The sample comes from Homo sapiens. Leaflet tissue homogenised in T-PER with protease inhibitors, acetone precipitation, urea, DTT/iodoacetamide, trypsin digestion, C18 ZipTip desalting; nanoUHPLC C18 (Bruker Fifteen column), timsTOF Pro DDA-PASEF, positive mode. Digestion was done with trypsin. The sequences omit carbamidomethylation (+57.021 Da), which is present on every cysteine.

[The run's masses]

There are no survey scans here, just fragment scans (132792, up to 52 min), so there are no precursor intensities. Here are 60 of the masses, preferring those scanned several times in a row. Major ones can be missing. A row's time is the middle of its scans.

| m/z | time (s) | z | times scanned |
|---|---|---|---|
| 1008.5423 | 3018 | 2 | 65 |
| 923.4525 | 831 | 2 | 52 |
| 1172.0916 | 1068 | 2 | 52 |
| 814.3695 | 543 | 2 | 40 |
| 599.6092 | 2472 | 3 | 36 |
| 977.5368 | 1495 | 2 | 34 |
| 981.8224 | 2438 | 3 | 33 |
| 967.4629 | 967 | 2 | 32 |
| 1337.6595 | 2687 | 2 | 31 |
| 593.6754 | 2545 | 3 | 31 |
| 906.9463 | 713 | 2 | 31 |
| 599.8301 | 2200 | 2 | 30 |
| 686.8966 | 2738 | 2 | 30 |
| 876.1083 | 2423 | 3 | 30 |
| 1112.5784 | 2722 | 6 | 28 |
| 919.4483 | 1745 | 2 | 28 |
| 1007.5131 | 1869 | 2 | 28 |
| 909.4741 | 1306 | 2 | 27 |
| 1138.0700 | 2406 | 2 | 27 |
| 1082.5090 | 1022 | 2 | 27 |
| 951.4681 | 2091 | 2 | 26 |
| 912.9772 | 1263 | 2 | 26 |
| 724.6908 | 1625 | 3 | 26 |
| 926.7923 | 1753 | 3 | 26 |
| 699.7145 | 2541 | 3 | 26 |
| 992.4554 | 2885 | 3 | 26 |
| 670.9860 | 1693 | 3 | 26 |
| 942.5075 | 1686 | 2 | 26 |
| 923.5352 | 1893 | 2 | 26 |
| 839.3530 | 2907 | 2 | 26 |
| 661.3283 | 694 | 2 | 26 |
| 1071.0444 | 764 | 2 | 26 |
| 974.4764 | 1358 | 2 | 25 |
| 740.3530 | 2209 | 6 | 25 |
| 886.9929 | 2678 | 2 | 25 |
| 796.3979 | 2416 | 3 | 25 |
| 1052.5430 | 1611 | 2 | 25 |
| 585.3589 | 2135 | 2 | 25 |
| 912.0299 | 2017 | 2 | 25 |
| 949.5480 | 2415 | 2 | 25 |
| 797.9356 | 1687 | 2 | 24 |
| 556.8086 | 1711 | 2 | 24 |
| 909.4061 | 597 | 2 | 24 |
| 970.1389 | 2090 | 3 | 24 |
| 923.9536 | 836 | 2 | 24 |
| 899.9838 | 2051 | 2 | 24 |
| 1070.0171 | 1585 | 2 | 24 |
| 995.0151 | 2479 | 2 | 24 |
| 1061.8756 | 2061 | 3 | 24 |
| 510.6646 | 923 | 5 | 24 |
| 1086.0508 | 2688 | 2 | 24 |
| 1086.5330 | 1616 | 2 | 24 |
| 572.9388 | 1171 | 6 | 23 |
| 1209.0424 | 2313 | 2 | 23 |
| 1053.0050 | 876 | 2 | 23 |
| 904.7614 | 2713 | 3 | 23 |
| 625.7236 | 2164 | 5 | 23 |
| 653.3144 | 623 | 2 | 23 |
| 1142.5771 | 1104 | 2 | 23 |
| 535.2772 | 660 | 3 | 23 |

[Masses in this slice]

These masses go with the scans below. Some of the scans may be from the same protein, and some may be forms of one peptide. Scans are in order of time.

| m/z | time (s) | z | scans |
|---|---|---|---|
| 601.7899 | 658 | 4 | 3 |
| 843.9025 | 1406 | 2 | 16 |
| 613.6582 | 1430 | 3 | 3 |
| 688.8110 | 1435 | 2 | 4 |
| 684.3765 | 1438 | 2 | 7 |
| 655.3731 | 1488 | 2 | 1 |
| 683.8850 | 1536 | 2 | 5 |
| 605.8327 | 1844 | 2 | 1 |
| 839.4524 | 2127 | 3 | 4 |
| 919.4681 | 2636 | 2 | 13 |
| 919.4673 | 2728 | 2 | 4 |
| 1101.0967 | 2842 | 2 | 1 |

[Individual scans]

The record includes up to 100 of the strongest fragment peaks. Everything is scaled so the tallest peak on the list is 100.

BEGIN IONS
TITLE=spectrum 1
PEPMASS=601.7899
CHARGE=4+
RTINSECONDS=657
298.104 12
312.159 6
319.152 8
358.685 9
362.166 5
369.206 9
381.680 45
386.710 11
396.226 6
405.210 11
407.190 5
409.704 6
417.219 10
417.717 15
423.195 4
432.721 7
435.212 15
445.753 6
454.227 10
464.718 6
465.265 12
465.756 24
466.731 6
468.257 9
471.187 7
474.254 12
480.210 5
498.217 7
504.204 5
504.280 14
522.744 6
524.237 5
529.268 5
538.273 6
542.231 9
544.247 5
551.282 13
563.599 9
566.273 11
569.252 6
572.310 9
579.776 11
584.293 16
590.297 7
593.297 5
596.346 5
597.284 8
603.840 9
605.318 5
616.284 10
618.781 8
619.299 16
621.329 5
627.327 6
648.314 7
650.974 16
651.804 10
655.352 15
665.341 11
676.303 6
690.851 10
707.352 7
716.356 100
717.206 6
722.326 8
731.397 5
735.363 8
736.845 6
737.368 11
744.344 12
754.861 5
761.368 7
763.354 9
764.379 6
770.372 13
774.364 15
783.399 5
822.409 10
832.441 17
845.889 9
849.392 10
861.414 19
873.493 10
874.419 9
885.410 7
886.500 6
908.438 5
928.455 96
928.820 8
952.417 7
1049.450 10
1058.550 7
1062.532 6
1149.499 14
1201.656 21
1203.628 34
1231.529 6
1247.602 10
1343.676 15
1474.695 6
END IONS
Ions assigned: none
Peptide call: none found

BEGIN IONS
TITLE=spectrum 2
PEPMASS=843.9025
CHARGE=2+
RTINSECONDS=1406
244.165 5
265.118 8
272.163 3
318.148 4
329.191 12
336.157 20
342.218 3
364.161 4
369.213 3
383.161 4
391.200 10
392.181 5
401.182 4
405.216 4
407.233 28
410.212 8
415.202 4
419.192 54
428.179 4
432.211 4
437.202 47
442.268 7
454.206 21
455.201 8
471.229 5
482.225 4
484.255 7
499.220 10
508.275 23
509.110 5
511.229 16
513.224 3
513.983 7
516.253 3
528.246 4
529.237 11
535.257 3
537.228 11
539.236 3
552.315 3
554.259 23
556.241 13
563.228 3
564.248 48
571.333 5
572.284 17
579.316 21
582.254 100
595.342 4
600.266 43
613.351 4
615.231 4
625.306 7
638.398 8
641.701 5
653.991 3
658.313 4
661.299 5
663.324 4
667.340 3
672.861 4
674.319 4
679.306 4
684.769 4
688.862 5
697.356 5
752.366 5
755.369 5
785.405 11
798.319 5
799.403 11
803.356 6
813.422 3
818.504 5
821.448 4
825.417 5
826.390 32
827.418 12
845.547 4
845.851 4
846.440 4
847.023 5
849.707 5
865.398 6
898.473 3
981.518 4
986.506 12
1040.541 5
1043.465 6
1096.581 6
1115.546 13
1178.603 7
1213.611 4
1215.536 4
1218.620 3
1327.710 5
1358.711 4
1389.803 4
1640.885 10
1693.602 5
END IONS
Ions assigned: none
Peptide call: no peptide assigned

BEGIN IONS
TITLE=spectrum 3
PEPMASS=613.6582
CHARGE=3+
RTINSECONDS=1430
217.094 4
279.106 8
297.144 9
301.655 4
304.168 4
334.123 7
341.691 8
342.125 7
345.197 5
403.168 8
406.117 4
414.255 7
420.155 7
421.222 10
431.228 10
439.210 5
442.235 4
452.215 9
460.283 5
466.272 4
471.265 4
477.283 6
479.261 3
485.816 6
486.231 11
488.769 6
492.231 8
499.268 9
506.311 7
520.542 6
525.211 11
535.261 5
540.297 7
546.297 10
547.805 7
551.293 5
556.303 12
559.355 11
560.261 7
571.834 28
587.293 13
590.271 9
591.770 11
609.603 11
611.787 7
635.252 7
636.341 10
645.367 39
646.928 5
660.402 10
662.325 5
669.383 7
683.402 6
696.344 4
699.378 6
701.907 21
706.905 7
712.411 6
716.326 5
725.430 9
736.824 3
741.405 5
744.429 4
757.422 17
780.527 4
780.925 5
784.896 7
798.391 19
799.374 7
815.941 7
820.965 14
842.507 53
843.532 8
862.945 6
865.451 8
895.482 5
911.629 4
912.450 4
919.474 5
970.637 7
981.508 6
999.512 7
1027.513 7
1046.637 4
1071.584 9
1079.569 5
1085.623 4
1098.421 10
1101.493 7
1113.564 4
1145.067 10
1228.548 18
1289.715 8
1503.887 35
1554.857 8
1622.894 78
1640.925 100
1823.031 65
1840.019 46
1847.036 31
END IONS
Ions assigned:
| m/z | ion |
|---|---|
| 452.215 | y4 |
| 551.293 | y5 +V |
| 865.451 | y9 |
| 1079.569 | y11 +TL |
| 540.297 | y11^2 |
| 431.228 | b7^2 |
| 345.197 | a3 |
Peptide call: CVIHIHTLATAAVSSMK
P(correct): 90%
From: Gamma-adducin (ADD3, Q9UEY8)

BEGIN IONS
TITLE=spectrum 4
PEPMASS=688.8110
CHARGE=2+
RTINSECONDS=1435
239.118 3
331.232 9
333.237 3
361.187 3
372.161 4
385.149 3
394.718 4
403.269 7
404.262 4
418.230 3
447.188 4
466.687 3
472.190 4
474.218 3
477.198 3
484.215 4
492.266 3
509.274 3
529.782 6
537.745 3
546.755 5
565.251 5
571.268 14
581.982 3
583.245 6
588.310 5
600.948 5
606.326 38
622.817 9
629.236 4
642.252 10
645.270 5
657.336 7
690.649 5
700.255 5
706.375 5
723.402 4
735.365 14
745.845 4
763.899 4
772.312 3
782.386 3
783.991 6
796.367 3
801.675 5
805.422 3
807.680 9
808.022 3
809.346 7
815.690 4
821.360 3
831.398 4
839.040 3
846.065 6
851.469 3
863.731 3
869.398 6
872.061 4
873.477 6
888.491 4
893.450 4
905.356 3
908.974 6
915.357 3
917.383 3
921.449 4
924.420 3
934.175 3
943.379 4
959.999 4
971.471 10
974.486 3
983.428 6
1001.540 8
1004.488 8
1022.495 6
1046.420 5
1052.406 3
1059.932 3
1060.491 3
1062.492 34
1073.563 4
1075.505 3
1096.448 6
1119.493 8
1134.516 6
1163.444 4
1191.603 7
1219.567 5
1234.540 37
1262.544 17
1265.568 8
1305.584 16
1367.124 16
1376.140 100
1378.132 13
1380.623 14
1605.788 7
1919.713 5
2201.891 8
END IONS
Ions assigned:
| m/z | ion |
|---|---|
| 509.274 | y5 |
| 606.326 | y6 +P |
| 735.365 | y7 +E |
| 921.449 | y8 +W |
| 1022.495 | y9 +T |
| 1234.540 | y11 +D[-18.0106]D |
| 1305.584 | y12 +A |
| 642.252 | b6 |
| 588.310 | y6-H2O |
| 1004.488 | y9-H2O |
Peptide call: AAD[-18.0106]DTWEPFASGK
P(correct): 40%
Next best: AADD[-18.0106]TWEPFASGK - 40%; AADDT[-18.0106]WEPFASGK - 15%
From: Transthyretin (TTR, P02766)

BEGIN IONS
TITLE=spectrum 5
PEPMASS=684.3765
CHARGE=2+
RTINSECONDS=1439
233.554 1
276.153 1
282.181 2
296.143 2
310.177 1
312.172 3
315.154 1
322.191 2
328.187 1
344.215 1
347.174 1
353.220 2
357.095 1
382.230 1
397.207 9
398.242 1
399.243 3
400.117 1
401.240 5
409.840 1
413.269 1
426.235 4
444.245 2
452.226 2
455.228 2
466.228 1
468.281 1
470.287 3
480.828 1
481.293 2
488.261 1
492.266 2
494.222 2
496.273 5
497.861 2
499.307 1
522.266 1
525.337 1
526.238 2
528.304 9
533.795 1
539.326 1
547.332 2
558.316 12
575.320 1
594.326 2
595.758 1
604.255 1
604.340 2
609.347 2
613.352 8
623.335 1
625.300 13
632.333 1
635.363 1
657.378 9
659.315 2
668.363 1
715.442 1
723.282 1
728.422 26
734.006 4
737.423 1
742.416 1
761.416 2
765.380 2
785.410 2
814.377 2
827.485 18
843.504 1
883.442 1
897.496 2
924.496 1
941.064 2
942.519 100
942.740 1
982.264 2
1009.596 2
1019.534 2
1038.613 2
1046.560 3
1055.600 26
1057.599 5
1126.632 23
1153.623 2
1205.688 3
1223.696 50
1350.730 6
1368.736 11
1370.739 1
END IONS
Ions assigned:
| m/z | ion |
|---|---|
| 322.191 | y2 +FR |
| 558.316 | y4 +HV |
| 657.378 | y5 +V |
| 728.422 | y6 +A |
| 827.485 | y7 +V |
| 942.519 | y8 +N[+0.9840] |
| 1055.600 | y9 +I |
| 528.304 | y9^2 |
| 1126.632 | y10 +A |
| 1223.696 | y11 +P |
| 426.235 | b5 |
| 1046.560 | b11 |
| 398.242 | a5 |
| 282.181 | internal PAI |
| 328.187 | internal IN[+0.9840]V |
| 397.207 | internal PAIN[+0.9840] |
Peptide call: GSPAIN[+0.9840]VAVHVFR
P(correct): 99%
From: Transthyretin (TTR, P02766)

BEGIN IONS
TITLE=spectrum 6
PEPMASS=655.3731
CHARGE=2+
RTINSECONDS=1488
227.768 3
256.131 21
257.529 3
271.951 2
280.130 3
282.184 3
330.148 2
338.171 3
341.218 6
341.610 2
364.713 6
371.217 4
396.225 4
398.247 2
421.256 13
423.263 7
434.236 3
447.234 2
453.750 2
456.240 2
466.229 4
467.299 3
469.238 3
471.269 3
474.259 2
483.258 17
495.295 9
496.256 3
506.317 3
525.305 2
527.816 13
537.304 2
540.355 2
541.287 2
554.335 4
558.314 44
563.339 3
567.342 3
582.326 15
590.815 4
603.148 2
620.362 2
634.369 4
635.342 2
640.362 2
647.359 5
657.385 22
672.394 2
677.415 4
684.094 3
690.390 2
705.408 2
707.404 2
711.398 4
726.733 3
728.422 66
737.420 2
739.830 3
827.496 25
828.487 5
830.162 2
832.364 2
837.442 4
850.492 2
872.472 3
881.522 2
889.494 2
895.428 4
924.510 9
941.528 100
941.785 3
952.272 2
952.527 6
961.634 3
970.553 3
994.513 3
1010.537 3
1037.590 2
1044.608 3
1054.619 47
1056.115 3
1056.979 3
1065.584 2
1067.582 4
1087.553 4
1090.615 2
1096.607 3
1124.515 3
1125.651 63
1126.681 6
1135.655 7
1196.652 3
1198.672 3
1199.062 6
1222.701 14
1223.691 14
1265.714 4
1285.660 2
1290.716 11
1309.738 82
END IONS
Against scan 5, the neutral mass is about 58.01 Da lighter. Shared peaks include that scan's y4, y5, y6 and y7.
Ions assigned:
| m/z | ion |
|---|---|
| 421.256 | y3 +VFR |
| 558.314 | y4 +H |
| 657.385 | y5 +V |
| 728.422 | y6 +A |
| 364.713 | y6^2 |
| 827.496 | y7 +V |
| 941.528 | y8 +N |
| 471.269 | y8^2 |
| 1054.619 | y9 +I |
| 527.816 | y9^2 |
| 1125.651 | y10 +A |
| 563.339 | y10^2 |
| 1222.701 | y11 +P |
| 256.131 | b3 +SPA |
| 483.258 | b5 +IN |
| 582.326 | b6 +V |
| 889.494 | b9 +AVH |
| 541.287 | y4-NH3 |
| 640.362 | y5-NH3 |
| 711.398 | y6-NH3 |
| 924.510 | y8-NH3 |
| 1037.590 | y9-NH3 |
| 466.229 | b5-NH3 |
| 635.342 | b7-H2O |
| 872.472 | b9-NH3 |
| 970.553 | b10-H2O |
| 554.335 | a6 |
| 1309.738 | p |
| 282.184 | internal PAI |
| 396.225 | internal PAIN |
| 495.295 | internal PAINV |
Peptide call: SPAINVAVHVFR
P(correct): 99%
From: Transthyretin (TTR, P02766)

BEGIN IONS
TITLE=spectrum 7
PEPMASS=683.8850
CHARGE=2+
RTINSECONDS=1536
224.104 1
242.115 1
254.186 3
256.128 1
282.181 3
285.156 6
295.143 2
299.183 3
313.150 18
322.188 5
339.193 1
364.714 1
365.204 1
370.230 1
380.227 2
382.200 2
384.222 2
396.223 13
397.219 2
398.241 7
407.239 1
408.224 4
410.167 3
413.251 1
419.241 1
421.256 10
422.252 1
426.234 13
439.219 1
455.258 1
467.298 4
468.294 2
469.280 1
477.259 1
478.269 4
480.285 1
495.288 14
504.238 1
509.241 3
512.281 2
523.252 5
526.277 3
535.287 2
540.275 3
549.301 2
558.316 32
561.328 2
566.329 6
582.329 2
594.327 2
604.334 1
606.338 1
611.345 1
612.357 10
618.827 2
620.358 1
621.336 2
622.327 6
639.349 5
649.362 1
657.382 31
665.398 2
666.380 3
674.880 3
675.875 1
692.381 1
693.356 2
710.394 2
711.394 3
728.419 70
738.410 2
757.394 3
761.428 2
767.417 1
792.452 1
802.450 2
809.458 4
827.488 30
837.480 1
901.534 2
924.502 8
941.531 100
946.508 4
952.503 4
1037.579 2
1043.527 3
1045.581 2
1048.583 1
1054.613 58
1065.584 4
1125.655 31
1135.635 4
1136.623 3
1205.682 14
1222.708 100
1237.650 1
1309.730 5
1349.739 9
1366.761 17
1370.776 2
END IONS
Compared with scan 5, this peptide measures about 0.98 Da lighter. Shared peaks include scan 5's b5, y2, y4, y5, y6 and y7. Shifted by that mass: scan 5's b11 to 1045.581, y8 to 941.531, y9 to 1054.613, y10 to 1125.655, y11 to 1222.708.
Ions assigned:
| m/z | ion |
|---|---|
| 322.188 | y2 +FR |
| 421.256 | y3 +V |
| 558.316 | y4 +H |
| 657.382 | y5 +V |
| 728.419 | y6 +A |
| 364.714 | y6^2 |
| 827.488 | y7 +V |
| 941.531 | y8 +N |
| 1054.613 | y9 +I |
| 1125.655 | y10 +A |
| 1222.708 | y11 +P |
| 1309.730 | y12 +S |
| 242.115 | b3 +GSP |
| 313.150 | b4 +A |
| 426.234 | b5 +I |
| 540.275 | b6 +N |
| 639.349 | b7 +V |
| 710.394 | b8 +A |
| 809.458 | b9 +V |
| 946.508 | b10 +H |
| 1045.581 | b11 +V |
| 711.394 | y6-NH3 |
| 924.502 | y8-NH3 |
| 1037.579 | y9-NH3 |
| 1205.682 | y11-NH3 |
| 224.104 | b3-H2O |
| 295.143 | b4-H2O |
| 408.224 | b5-H2O |
| 523.252 | b6-NH3 |
| 621.336 | b7-H2O |
| 622.327 | b7-NH3 |
| 692.381 | b8-H2O |
| 693.356 | b8-NH3 |
| 285.156 | a4 |
| 398.241 | a5 |
| 512.281 | a6 |
| 674.880 | p-H2O^2 |
| 1366.761 | p |
| 256.128 | internal SPA |
| 282.181 | internal PAI |
| 384.222 | internal NVAV |
| 396.223 | internal PAIN |
| 407.239 | internal VAVH |
| 566.329 | internal PAINVA |
Peptide call: GSPAINVAVHVFR
P(correct): 99%
From: Transthyretin (TTR, P02766)

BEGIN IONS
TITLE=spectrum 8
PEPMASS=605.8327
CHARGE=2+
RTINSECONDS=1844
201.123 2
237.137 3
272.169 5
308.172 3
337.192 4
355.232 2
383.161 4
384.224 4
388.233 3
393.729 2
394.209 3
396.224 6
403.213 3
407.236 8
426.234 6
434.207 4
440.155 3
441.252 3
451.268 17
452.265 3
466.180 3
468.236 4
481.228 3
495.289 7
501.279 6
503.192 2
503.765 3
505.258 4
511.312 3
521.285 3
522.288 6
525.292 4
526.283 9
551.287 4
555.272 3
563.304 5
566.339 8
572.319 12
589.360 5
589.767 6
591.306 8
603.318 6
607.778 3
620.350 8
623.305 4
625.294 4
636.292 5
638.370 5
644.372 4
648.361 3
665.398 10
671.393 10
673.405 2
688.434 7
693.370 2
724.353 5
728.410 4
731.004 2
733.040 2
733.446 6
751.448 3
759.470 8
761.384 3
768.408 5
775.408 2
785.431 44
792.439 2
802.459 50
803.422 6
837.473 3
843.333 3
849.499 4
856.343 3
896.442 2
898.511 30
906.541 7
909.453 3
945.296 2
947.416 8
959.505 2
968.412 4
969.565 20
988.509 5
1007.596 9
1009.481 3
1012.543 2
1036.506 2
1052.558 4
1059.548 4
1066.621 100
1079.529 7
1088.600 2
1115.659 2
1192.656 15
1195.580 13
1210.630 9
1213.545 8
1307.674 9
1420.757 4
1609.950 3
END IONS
Compared with scan 7, this peptide measures about 156.10 Da lighter. Recurring here: scan 7's b5. Moved by the same mass: scan 7's y5 to 501.279 (y4 here), y6 to 572.319 (y5 here), y7 to 671.393 (y6 here), y8 to 785.431 (y7 here), y9 to 898.511 (y8 here).
Ions assigned:
| m/z | ion |
|---|---|
| 501.279 | y4 |
| 572.319 | y5 +A |
| 671.393 | y6 +V |
| 785.431 | y7 +N |
| 898.511 | y8 +I |
| 969.565 | y9 +A |
| 1066.621 | y10 +P |
| 426.234 | b5 |
| 768.408 | y7-NH3 |
| 441.252 | y8-NH3^2 |
| 525.292 | y10-NH3^2 |
| 693.370 | b8-NH3 |
| 792.439 | b9-NH3 |
| 308.172 | internal AVH |
| 384.224 | internal NVAV |
| 396.224 | internal PAIN |
| 495.289 | internal PAINV |
Peptide call: GSPAINVAVHVF
P(correct): 99%
From: Transthyretin (TTR, P02766)

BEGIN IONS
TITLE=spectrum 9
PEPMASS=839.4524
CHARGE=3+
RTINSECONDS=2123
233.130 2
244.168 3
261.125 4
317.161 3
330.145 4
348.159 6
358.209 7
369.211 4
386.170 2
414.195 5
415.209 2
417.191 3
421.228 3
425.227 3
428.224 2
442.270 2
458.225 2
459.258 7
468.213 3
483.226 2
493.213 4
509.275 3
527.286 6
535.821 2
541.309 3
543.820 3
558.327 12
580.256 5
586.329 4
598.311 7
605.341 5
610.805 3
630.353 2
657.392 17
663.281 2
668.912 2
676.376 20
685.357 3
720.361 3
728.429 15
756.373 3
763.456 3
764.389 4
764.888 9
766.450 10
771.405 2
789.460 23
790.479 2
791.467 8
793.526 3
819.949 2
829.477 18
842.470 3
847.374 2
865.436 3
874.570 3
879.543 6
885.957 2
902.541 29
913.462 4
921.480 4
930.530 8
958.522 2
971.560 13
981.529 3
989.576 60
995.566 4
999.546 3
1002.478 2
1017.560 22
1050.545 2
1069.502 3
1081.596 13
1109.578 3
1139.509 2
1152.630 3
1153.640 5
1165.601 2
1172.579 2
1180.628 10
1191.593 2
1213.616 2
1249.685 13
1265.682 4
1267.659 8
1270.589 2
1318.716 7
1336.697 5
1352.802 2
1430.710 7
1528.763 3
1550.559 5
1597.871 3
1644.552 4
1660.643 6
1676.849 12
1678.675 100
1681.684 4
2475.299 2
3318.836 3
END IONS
Ions assigned:
| m/z | ion |
|---|---|
| 244.168 | y2 +PK |
| 358.209 | y3 +N |
| 459.258 | y4 +T |
| 558.327 | y5 +V |
| 657.392 | y6 +V |
| 728.429 | y7 +A |
| 829.477 | y8 +T |
| 930.530 | y9 +T |
| 1017.560 | y10 +S |
| 509.275 | y10^2 |
| 1180.628 | y11 +Y |
| 1267.659 | y12 +S |
| 1430.710 | y13 +Y |
| 764.389 | y14^2 +P |
| 605.341 | b5 |
| 676.376 | b6 +A |
| 789.460 | b7 +L |
| 902.541 | b8 +L |
| 989.576 | b9 +S |
| 543.820 | b10^2 +P |
| 1249.685 | b11 +Y |
| 999.546 | y10-H2O |
| 971.560 | b9-H2O |
| 1318.716 | b12-H2O |
| 885.957 | b16-H2O^2 |
| 921.480 | b17-H2O^2 |
| 233.130 | internal PY-CO |
| 261.125 | internal PY |
Peptide call: RYTIAALLSPYSYSTTAVVTNPK
P(correct): 99%
From: Transthyretin (TTR, P02766)

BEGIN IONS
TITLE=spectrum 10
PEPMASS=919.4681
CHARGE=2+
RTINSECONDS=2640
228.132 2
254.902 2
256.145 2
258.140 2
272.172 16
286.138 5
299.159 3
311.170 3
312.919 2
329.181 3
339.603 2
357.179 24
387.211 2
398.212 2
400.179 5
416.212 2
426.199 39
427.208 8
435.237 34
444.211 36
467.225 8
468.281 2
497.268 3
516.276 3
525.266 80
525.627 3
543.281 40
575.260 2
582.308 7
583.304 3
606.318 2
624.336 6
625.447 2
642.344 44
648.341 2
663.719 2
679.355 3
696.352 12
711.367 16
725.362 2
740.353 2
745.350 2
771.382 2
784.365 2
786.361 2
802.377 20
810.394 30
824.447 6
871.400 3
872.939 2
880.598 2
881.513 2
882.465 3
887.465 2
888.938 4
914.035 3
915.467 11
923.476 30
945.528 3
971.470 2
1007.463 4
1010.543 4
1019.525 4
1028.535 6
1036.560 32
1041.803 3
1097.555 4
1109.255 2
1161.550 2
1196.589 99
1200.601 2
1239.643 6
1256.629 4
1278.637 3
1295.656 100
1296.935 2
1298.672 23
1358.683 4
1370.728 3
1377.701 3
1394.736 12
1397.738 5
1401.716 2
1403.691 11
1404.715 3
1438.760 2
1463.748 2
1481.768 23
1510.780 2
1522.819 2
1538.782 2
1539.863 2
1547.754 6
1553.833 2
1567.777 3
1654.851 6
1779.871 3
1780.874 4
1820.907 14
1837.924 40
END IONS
Ions assigned: none
Peptide call: no confident match

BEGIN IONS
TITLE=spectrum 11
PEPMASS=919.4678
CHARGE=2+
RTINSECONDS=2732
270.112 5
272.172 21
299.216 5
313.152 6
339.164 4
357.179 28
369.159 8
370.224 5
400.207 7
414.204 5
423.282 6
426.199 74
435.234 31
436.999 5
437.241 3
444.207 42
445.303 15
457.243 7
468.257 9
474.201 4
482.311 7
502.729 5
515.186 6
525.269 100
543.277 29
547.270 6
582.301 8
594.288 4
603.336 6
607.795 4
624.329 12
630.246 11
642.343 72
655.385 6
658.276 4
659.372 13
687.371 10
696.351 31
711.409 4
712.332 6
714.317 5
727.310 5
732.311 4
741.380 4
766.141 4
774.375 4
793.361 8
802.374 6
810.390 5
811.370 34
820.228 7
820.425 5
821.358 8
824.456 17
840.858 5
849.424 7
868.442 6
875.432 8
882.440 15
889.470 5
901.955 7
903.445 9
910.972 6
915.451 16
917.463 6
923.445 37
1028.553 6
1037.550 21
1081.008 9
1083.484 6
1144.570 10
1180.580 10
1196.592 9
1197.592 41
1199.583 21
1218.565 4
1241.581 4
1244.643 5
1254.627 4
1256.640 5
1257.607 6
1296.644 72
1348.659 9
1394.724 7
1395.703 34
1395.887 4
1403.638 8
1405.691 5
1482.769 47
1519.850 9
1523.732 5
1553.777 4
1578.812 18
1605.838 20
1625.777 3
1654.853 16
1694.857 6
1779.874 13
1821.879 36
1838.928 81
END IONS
Ions assigned: none
Peptide call: no reliable match

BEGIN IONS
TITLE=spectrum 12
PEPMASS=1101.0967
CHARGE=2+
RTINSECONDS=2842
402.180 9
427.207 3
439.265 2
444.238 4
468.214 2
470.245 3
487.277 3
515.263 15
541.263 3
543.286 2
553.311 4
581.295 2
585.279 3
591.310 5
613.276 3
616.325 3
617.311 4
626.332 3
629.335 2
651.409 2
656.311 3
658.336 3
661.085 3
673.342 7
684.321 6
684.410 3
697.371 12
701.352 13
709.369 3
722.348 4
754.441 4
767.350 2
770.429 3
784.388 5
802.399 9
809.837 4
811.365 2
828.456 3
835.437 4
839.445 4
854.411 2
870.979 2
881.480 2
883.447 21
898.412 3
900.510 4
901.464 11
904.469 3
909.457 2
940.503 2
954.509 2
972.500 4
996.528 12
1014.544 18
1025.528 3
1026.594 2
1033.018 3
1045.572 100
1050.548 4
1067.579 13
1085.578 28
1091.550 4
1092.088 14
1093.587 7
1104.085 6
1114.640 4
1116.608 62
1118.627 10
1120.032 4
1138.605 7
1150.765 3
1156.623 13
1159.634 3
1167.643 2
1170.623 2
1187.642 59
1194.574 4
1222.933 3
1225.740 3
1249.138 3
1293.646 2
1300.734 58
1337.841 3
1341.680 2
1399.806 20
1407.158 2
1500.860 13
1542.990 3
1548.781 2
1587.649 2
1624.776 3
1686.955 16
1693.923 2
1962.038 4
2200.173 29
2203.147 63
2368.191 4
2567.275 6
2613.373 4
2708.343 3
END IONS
Ions assigned:
| m/z | ion |
|---|---|
| 591.310 | y5 |
| 722.348 | y6 +M |
| 835.437 | y7 +L |
| 1045.572 | y9 +PL |
| 1116.608 | y10 +A |
| 1187.642 | y11 +A |
| 1300.734 | y12 +L |
| 1399.806 | y13 +V |
| 1500.860 | y14 +T |
| 1686.955 | y15 +W |
| 900.510 | y16^2 +L |
| 402.180 | b4 |
| 515.263 | b5 +L |
| 701.352 | b6 +W |
| 802.399 | b7 +T |
| 901.464 | b8 +V |
| 1014.544 | b9 +L |
| 1085.578 | b10 +A |
| 1156.623 | b11 +A |
| 1170.623 | y11-NH3 |
| 684.321 | b6-NH3 |
| 784.388 | b7-H2O |
| 883.447 | b8-H2O |
| 996.528 | b9-H2O |
| 1067.579 | b10-H2O |
| 1138.605 | b11-H2O |
| 1092.088 | p-H2O^2 |
Peptide call: AQMALWTVLAAPLLMSTDLR
P(correct): 99%
From: Alpha-N-acetylgalactosaminidase (NAGA, P17050)

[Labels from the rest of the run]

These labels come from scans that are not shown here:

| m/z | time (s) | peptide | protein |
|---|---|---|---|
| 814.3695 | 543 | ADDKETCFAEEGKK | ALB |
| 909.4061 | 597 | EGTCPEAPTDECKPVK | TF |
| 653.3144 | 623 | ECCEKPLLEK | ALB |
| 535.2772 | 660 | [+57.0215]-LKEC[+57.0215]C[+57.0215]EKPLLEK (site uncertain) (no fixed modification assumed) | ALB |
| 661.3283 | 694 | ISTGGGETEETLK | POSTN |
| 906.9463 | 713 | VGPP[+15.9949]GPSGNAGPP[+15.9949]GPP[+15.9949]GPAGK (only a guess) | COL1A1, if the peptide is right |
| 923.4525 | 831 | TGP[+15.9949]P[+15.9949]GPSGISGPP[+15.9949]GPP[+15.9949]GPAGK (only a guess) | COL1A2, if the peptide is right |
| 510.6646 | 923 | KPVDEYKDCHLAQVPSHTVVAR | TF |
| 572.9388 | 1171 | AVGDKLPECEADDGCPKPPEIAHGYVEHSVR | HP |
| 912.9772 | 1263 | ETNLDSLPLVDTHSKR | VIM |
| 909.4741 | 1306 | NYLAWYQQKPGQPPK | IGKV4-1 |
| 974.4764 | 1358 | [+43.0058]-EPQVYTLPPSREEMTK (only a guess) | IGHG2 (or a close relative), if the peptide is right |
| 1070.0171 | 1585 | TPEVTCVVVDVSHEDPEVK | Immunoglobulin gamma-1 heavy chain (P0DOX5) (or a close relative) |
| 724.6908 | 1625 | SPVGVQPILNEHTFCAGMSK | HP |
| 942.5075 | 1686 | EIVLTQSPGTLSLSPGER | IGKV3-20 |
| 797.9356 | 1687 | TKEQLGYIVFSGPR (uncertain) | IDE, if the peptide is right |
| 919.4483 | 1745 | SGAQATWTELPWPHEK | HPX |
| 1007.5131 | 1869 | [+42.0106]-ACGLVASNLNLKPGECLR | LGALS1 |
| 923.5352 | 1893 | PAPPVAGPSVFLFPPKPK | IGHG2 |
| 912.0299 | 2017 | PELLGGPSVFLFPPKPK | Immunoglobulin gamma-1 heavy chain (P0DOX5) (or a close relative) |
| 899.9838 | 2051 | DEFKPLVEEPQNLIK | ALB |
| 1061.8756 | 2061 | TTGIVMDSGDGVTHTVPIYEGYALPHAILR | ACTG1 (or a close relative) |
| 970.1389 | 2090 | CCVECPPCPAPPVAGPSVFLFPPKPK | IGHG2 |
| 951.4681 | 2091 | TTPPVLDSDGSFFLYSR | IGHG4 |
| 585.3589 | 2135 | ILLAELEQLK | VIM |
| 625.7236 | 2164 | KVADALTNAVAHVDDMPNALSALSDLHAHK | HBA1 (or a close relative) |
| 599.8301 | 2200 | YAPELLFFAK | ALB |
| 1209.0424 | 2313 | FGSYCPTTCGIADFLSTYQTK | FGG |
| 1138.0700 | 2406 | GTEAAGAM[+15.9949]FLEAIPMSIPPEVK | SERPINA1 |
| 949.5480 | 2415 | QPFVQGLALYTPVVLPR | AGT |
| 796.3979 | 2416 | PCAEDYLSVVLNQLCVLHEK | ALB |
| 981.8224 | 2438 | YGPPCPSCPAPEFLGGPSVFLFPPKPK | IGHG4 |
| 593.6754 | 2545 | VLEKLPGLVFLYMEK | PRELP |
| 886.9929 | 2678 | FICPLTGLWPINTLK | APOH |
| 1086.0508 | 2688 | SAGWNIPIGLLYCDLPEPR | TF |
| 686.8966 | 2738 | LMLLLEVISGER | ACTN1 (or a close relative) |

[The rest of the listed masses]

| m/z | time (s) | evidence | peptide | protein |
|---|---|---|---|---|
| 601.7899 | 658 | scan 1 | not assigned | - |
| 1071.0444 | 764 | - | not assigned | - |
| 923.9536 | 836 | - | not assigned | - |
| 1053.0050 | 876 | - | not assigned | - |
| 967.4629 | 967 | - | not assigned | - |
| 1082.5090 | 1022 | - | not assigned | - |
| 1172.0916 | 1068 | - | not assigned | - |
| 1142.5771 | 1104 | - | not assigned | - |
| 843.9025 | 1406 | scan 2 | not assigned | - |
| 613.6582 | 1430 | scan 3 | CVIHIHTLATAAVSSMK | ADD3 |
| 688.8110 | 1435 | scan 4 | AAD[-18.0106]DTWEPFASGK (site uncertain) | TTR |
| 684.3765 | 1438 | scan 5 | GSPAIN[+0.9840]VAVHVFR | TTR |
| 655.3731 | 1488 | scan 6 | SPAINVAVHVFR | TTR |
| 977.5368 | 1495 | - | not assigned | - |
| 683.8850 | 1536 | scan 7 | GSPAINVAVHVFR | TTR |
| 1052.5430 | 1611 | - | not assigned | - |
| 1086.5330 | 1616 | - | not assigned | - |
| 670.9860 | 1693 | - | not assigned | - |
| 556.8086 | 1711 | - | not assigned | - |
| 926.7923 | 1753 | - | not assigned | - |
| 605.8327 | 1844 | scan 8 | GSPAINVAVHVF | TTR |
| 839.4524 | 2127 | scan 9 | RYTIAALLSPYSYSTTAVVTNPK | TTR |
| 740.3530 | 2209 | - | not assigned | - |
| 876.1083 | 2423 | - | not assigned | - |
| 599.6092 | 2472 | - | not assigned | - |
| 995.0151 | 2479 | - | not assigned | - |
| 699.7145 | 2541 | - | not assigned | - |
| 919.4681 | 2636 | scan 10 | not assigned | - |
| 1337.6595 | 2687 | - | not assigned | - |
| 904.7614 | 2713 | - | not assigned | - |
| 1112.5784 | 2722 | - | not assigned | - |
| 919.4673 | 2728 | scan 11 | not assigned | - |
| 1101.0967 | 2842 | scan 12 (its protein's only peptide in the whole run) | AQMALWTVLAAPLLMSTDLR | NAGA (rests on one peptide) |
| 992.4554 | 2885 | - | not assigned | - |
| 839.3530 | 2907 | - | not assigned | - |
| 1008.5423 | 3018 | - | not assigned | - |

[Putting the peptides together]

- Scans 4, 5, 6, 7, 8 and 9: 5 peptides of Transthyretin (TTR, P02766). These scans cover residues 42-54, 56-68 and 124-146 of its 147 residues.